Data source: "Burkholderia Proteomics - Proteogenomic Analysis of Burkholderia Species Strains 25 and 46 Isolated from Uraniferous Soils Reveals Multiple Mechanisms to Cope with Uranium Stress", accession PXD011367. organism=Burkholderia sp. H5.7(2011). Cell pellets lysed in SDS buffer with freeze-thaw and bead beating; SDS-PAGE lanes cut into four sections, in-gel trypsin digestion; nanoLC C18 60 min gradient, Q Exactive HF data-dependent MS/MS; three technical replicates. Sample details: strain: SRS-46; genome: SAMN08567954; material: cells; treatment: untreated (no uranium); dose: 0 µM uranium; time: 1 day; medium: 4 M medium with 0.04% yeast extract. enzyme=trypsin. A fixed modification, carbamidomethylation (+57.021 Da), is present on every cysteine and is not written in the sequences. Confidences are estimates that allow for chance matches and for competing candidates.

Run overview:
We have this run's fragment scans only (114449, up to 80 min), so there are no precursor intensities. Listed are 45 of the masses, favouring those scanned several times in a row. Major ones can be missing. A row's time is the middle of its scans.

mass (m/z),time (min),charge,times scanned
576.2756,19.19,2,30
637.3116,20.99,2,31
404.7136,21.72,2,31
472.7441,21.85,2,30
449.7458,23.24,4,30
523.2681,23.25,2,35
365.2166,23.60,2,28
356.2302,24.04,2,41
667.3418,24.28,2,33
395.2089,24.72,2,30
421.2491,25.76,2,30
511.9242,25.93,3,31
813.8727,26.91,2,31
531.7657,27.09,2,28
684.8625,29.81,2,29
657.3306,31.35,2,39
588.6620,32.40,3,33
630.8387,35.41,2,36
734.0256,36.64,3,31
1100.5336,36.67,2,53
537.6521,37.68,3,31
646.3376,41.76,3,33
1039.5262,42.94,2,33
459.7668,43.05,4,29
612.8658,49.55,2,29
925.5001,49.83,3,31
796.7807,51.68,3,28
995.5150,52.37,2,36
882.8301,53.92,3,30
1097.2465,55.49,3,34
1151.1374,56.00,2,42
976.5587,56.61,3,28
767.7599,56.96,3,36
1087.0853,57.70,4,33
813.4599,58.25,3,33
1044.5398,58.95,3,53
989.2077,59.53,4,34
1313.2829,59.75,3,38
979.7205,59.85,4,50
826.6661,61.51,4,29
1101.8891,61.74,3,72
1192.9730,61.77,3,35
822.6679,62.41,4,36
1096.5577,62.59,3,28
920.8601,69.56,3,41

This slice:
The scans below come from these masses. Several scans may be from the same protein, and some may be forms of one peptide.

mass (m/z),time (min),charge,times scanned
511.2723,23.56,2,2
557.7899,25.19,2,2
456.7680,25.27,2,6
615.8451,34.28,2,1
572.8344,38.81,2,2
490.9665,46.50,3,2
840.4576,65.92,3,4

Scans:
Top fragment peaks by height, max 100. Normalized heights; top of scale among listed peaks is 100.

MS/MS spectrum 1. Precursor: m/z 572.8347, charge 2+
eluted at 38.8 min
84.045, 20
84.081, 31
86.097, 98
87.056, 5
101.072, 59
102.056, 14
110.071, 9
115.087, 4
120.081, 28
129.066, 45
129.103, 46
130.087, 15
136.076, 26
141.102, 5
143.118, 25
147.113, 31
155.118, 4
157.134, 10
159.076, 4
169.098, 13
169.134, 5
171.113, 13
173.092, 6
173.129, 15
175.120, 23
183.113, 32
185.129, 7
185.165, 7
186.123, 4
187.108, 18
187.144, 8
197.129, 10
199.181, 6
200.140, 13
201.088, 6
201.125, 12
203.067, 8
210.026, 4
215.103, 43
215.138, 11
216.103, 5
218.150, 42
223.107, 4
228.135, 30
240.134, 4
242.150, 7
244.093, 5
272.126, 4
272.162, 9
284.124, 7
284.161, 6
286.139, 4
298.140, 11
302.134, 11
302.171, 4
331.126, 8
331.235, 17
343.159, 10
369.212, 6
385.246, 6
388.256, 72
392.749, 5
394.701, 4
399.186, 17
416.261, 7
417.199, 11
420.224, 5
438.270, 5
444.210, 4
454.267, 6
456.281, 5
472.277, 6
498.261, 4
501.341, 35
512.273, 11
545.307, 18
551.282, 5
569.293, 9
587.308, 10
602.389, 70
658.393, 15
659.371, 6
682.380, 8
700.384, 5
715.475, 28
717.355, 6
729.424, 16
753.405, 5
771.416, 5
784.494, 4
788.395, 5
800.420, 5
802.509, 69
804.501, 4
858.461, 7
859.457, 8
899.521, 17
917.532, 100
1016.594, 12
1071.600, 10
Peak identities: 147.113 is y1 | 218.150 is y2 | 331.235 is y3 | 388.256 is y4 | 501.341 is y5 | 602.389 is y6 | 715.475 is y7 | 802.509 is y8 | 917.532 is y9 | 1016.594 is y10 | 129.066 is b2 | 228.135 is b3 | 343.159 is b4 | 129.103 is y1-H2O | 130.087 is y1-NH3 | 201.125 is y2-NH3 | 784.494 is y8-H2O | 392.749 is y8-H2O^2+ | 899.521 is y9-H2O | 101.072 is a2 | 200.140 is a3 | 143.118 is int. AV-CO | 157.134 is int. LA-CO | 171.113 is int. AV | 185.129 is int. LA | 187.108 is int. VD-CO | 187.144 is int. LT-CO | 197.129 is int. LT-H2O | 203.067 is int. DS | 215.103 is int. VD | 215.138 is int. LT | 242.150 is int. GLA | 272.162 is int. TIG | 284.124 is int. VDS-H2O | 284.161 is int. SLT-H2O | 286.139 is int. AVD | 302.134 is int. VDS | 302.171 is int. SLT | 385.246 is int. LTIG | 417.199 is int. DSLT | 84.081 is immonium K-NH3 | 86.097 is immonium L/I
Best hit: GAVDSLTIGLAK
Confidence: 99%
Not ruled out: none in contention
Source protein: Oxidoreductase (C5615_13785, A0A2S8ITZ9, Burkholderia cepacia)

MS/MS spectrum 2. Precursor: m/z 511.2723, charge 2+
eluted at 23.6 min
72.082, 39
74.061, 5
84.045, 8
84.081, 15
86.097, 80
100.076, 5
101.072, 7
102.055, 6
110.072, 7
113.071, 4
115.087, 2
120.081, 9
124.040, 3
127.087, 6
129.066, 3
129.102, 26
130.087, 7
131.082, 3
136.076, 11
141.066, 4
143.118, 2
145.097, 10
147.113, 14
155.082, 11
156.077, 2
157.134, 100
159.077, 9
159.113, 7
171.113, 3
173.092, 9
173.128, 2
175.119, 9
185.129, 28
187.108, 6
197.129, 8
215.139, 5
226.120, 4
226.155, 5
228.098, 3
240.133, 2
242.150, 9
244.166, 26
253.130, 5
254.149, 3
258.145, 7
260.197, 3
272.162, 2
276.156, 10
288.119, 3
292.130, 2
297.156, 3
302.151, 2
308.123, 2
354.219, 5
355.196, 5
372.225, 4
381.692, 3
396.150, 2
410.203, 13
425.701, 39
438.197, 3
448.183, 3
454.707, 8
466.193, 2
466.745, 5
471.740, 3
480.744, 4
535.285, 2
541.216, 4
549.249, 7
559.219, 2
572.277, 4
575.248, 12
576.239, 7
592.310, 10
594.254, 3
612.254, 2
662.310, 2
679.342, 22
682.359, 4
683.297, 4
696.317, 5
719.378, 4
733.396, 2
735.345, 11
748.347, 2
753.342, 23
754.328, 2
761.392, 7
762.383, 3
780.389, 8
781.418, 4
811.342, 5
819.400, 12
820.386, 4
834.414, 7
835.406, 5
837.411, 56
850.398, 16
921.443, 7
Peak identities: 147.113 is y1 | 244.166 is y2 | 372.225 is y3 | 535.285 is y4 | 592.310 is y5 | 679.342 is y6 | 780.389 is y7 | 837.411 is y8 | 185.129 is b2 | 242.150 is b3 | 129.102 is y1-H2O | 130.087 is y1-NH3 | 226.155 is y2-H2O | 355.196 is y3-NH3 | 662.310 is y6-NH3 | 762.383 is y7-H2O | 381.692 is y7-H2O^2+ | 819.400 is y8-H2O | 820.386 is y8-NH3 | 410.203 is y8-H2O^2+ | 466.745 is y9-H2O^2+ | 157.134 is a2 | 131.082 is int. GT-CO | 141.066 is int. GT-H2O | 143.118 is int. LG-CO | 159.077 is int. GT | 171.113 is int. LG | 226.120 is int. QP | 254.149 is int. LGT-H2O | 272.162 is int. LGT | 292.130 is int. YQ | 308.123 is int. SGY | 74.061 is immonium T | 84.045 is immonium Q-NH3 | 84.081 is immonium K-NH3 | 86.097 is immonium L/I | 101.072 is immonium Q | 136.076 is immonium Y
Best hit: ALGTSGYQPK
Confidence: 99%
Not ruled out: none in contention
Source protein: UDP-N-acetylmuramoylalanine--D-glutamate ligase (murD, A0AAQ0F9V3, Burkholderia cepacia)

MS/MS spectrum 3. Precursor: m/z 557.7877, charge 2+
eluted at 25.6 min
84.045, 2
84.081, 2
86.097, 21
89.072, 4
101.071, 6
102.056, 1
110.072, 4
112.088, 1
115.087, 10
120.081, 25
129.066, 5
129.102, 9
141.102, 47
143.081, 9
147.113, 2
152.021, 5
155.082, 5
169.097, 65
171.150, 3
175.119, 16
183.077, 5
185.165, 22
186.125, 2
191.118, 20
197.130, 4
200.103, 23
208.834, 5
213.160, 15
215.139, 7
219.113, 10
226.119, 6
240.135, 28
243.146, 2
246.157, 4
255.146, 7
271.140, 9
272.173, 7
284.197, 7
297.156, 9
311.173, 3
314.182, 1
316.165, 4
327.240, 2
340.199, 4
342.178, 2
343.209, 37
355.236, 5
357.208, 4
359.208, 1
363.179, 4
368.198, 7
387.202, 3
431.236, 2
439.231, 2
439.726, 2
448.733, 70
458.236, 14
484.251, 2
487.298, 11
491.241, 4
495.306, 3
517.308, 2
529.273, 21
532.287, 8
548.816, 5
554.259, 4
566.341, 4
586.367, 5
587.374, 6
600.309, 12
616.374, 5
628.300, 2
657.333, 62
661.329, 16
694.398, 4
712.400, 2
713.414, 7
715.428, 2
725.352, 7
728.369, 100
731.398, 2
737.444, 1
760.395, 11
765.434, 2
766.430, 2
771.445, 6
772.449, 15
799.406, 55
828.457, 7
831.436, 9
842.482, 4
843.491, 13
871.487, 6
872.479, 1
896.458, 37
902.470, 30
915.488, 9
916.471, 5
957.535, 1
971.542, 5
Peak identities: 175.119 is y1 | 272.173 is y2 | 343.209 is y3 | 529.273 is y5 | 600.309 is y6 | 728.369 is y8 | 799.406 is y9 | 896.458 is y10 | 448.733 is y10^2+ | 484.251 is y11^2+ | 219.113 is b2 | 316.165 is b3 | 387.202 is b4 | 458.236 is b5 | 657.333 is b8 | 255.146 is y2-NH3 | 439.726 is y10-H2O^2+ | 191.118 is a2 | 359.208 is a4 | 101.071 is int. AG-CO | 115.087 is int. AA-CO | 129.066 is int. AG | 141.102 is int. AP-CO | 143.081 is int. AA | 169.097 is int. AP | 200.103 is int. AAG | 240.135 is int. APA | 271.140 is int. AAGA | 297.156 is int. PAAG | 311.173 is int. APAA | 439.231 is int. PAAGAA | 112.088 is immonium R-NH3 | 120.081 is immonium F
Best hit: FAPAAGAADAPR
Confidence: 99%
Not ruled out: none in contention
Source protein: UDP-N-acetylmuramoylalanine--D-glutamate ligase (murD, A0AAQ0F9V3, Burkholderia cepacia)

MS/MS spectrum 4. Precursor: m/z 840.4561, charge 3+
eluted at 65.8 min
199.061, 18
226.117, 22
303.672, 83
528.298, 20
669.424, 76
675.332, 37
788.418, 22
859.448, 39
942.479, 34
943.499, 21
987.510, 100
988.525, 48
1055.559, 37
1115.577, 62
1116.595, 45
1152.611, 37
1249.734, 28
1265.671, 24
Peak identities: nothing assigned
Best hit: not identified

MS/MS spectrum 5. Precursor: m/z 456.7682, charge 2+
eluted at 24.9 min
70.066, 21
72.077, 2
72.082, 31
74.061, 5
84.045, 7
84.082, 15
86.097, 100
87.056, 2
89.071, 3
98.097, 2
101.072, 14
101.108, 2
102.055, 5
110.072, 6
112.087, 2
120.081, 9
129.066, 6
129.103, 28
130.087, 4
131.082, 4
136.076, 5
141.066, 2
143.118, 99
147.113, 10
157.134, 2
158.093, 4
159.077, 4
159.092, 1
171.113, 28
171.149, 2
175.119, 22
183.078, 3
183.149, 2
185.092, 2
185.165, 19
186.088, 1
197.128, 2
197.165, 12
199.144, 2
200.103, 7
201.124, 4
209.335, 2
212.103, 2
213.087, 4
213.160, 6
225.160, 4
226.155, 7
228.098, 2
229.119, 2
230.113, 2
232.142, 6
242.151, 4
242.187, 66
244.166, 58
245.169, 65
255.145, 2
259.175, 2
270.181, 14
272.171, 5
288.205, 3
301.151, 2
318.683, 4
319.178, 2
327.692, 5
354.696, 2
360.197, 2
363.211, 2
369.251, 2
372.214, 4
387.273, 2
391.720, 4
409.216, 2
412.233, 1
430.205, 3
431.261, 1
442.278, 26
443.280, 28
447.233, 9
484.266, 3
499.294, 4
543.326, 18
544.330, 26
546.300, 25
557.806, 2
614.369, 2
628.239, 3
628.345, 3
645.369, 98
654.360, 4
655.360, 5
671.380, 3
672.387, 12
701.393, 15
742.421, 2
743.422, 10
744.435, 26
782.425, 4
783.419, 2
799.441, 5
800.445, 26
Peak identities: 175.119 is y1 | 232.142 is y2 | 442.278 is y4 | 543.326 is y5 | 671.380 is y6 | 742.421 is y7 | 799.441 is y8 | 171.113 is b2 | 242.151 is b3 | 158.093 is y1-NH3 | 654.360 is y6-NH3 | 782.425 is y8-NH3 | 143.118 is a2 | 301.151 is int. AQT | 70.066 is immonium P | 74.061 is immonium T | 84.045 is immonium Q-NH3 | 86.097 is immonium L/I | 101.072 is immonium Q | 112.087 is immonium R-NH3
Best hit: LGAQTPLGR
Confidence: 99%
Not ruled out: none in contention
Source protein: Oxidoreductase (C5615_13785, A0A2S8ITZ9, Burkholderia cepacia)

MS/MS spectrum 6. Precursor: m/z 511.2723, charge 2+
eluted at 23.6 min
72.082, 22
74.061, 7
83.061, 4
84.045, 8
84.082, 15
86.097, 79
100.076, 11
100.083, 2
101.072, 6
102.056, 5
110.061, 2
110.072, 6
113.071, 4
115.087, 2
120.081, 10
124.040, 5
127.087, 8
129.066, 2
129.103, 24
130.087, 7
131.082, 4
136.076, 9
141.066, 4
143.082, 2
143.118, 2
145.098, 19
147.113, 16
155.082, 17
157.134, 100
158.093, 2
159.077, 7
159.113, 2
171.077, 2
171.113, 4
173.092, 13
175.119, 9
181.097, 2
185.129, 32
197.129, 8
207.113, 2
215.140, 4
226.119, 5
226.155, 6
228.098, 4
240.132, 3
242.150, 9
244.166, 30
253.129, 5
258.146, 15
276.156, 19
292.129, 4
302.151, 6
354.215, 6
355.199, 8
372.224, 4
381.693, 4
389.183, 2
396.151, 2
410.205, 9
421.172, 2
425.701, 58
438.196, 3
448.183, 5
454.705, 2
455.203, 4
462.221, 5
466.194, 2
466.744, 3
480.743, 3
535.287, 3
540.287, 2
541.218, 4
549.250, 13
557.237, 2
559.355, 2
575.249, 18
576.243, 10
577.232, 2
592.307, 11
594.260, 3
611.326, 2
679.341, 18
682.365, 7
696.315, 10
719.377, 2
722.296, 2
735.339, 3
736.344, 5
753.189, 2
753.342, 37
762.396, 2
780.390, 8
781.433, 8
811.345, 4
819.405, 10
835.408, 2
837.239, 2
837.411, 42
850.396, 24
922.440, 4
The same precursor as scan 2 and at about the same time. Recurring here: that scan's y1, y2, y3, y4, y5, y6, y7 and y8.
Peak identities: 147.113 is y1 | 244.166 is y2 | 372.224 is y3 | 535.287 is y4 | 592.307 is y5 | 679.341 is y6 | 780.390 is y7 | 837.411 is y8 | 185.129 is b2 | 242.150 is b3 | 129.103 is y1-H2O | 130.087 is y1-NH3 | 226.155 is y2-H2O | 354.215 is y3-H2O | 355.199 is y3-NH3 | 381.693 is y7-H2O^2+ | 819.405 is y8-H2O | 410.205 is y8-H2O^2+ | 466.744 is y9-H2O^2+ | 157.134 is a2 | 131.082 is int. GT-CO | 141.066 is int. GT-H2O | 143.118 is int. LG-CO | 159.077 is int. GT | 171.113 is int. LG | 226.119 is int. QP | 292.129 is int. YQ | 389.183 is int. YQP | 74.061 is immonium T | 84.045 is immonium Q-NH3 | 84.082 is immonium K-NH3 | 86.097 is immonium L/I | 101.072 is immonium Q | 136.076 is immonium Y
Best hit: ALGTSGYQPK
Confidence: 99%
Not ruled out: none in contention
Source protein: UDP-N-acetylmuramoylalanine--D-glutamate ligase (murD, A0AAQ0F9V3, Burkholderia cepacia)

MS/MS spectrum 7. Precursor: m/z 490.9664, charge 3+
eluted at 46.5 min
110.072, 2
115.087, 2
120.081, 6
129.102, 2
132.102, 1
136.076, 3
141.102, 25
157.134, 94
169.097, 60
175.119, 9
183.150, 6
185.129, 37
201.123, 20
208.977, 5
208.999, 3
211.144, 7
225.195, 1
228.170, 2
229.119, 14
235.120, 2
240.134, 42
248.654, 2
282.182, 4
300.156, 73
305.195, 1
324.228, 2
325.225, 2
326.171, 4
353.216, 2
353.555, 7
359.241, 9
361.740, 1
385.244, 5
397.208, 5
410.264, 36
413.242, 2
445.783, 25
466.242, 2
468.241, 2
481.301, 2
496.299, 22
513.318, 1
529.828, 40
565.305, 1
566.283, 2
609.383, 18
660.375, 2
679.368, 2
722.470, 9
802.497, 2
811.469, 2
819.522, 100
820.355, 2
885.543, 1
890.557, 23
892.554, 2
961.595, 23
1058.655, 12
Peak identities: 175.119 is y1 | 359.241 is y3 | 496.299 is y4 | 248.654 is y4^2+ | 609.383 is y5 | 305.195 is y5^2+ | 722.470 is y6 | 361.740 is y6^2+ | 819.522 is y7 | 410.264 is y7^2+ | 890.557 is y8 | 445.783 is y8^2+ | 961.595 is y9 | 481.301 is y9^2+ | 1058.655 is y10 | 529.828 is y10^2+ | 185.129 is b2 | 300.156 is b3 | 413.242 is b4 | 802.497 is y7-NH3 | 157.134 is a2 | 385.244 is a4 | 141.102 is int. PA-CO | 169.097 is int. PA | 183.150 is int. LP-CO | 201.123 is int. ID-CO | 211.144 is int. LP | 229.119 is int. ID | 240.134 is int. PAA | 282.182 is int. LPA | 324.228 is int. PLL | 326.171 is int. DLP | 353.216 is int. LPAA | 397.208 is int. DLPA | 110.072 is immonium H
Best hit: AIDLPAAPLLHALR
Confidence: 99%
Not ruled out: none in contention
Source protein: UDP-N-acetylmuramoylalanine--D-glutamate ligase (murD, A0AAQ0F9V3, Burkholderia cepacia)

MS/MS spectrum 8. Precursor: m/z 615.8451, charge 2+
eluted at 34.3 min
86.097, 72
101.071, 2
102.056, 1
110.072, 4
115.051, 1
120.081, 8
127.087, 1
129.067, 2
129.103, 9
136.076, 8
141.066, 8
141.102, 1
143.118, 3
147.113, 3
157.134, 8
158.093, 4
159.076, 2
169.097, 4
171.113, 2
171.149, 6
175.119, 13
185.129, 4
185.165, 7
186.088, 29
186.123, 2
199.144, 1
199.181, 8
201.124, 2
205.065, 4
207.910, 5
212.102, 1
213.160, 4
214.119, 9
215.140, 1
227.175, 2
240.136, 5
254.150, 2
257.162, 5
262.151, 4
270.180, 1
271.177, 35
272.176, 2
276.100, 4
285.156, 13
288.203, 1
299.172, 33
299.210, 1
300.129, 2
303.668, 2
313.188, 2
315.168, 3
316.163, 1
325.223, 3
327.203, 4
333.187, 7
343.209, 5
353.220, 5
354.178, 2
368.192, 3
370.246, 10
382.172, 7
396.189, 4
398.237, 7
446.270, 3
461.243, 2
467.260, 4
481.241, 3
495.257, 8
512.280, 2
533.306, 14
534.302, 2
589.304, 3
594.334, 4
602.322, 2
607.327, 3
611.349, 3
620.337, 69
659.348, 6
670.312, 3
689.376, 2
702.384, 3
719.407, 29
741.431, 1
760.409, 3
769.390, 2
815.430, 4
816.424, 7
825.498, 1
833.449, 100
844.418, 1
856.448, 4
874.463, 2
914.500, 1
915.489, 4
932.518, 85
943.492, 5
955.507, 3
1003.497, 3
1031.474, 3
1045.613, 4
Peak identities: 175.119 is y1 | 262.151 is y2 | 333.187 is y3 | 446.270 is y4 | 533.306 is y5 | 620.337 is y6 | 719.407 is y7 | 833.449 is y8 | 932.518 is y9 | 1045.613 is y10 | 115.051 is b2 | 186.088 is b3 | 299.172 is b4 | 398.237 is b5 | 512.280 is b6 | 611.349 is b7 | 316.163 is y3-NH3 | 602.322 is y6-H2O | 702.384 is y7-NH3 | 815.430 is y8-H2O | 816.424 is y8-NH3 | 914.500 is y9-H2O | 915.489 is y9-NH3 | 495.257 is b6-NH3 | 594.334 is b7-NH3 | 158.093 is a3 | 271.177 is a4 | 370.246 is a5 | 607.327 is parent-NH3^2+ | 101.071 is int. GA-CO | 129.067 is int. GA | 141.066 is int. AS-H2O | 157.134 is int. AI-CO | 159.076 is int. AS | 185.129 is int. AI | 185.165 is int. IV-CO | 186.123 is int. VN-CO | 201.124 is int. SI | 213.160 is int. IV | 214.119 is int. VN | 313.188 is int. VNV | 327.203 is int. IVN | 86.097 is immonium L/I
Best hit: GGAIVNVSSIASR
Confidence: 99%
Not ruled out: none in contention
Source protein: Oxidoreductase (C5615_13785, A0A2S8ITZ9, Burkholderia cepacia)

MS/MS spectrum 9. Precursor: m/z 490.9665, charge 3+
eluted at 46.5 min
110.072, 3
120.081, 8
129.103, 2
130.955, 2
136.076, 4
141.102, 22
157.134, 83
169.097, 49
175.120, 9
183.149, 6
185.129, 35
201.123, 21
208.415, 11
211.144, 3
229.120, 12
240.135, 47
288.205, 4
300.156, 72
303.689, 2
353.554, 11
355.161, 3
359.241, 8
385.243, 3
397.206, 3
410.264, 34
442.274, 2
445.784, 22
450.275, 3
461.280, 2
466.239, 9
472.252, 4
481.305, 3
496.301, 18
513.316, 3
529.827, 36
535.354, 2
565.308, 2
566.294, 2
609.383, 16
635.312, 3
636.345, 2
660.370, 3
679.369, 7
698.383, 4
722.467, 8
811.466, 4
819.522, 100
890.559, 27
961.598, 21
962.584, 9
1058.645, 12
Same precursor as scan 7 and at about the same time. Recurring here: that scan's y7, y7^2+, y8, y8^2+, y9, y9^2+, y10 and y10^2+.
Peak identities: 175.120 is y1 | 288.205 is y2 | 359.241 is y3 | 496.301 is y4 | 609.383 is y5 | 722.467 is y6 | 819.522 is y7 | 410.264 is y7^2+ | 890.559 is y8 | 445.784 is y8^2+ | 961.598 is y9 | 481.305 is y9^2+ | 1058.645 is y10 | 529.827 is y10^2+ | 185.129 is b2 | 300.156 is b3 | 157.134 is a2 | 141.102 is int. PA-CO | 169.097 is int. PA | 183.149 is int. LP-CO | 201.123 is int. ID-CO | 211.144 is int. LP | 229.120 is int. ID | 240.135 is int. PAA | 397.206 is int. DLPA | 450.275 is int. PAAPL | 110.072 is immonium H
Best hit: AIDLPAAPLLHALR
Confidence: 99%
Not ruled out: none in contention
Source protein: UDP-N-acetylmuramoylalanine--D-glutamate ligase (murD, A0AAQ0F9V3, Burkholderia cepacia)

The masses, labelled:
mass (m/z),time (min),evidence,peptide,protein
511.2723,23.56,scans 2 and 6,ALGTSGYQPK,murD
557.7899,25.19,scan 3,FAPAAGAADAPR,murD
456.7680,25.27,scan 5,LGAQTPLGR,Oxidoreductase (A0A2S8ITZ9)
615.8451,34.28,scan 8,GGAIVNVSSIASR,Oxidoreductase (A0A2S8ITZ9)
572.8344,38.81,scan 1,GAVDSLTIGLAK,Oxidoreductase (A0A2S8ITZ9)
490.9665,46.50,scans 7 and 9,AIDLPAAPLLHALR,murD
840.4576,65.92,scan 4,not assigned,-

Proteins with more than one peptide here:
- Scans 1, 5 and 8: 3 peptides of Oxidoreductase (C5615_13785, A0A2S8ITZ9, Burkholderia cepacia). These scans cover residues 140-152, 167-178 and 212-220 of its 253 residues.
- Scans 2, 3, 6, 7 and 9: 3 peptides of UDP-N-acetylmuramoylalanine--D-glutamate ligase (murD, A0AAQ0F9V3, Burkholderia cepacia). These scans cover residues 114-123, 243-254 and 340-353 of its 504 residues.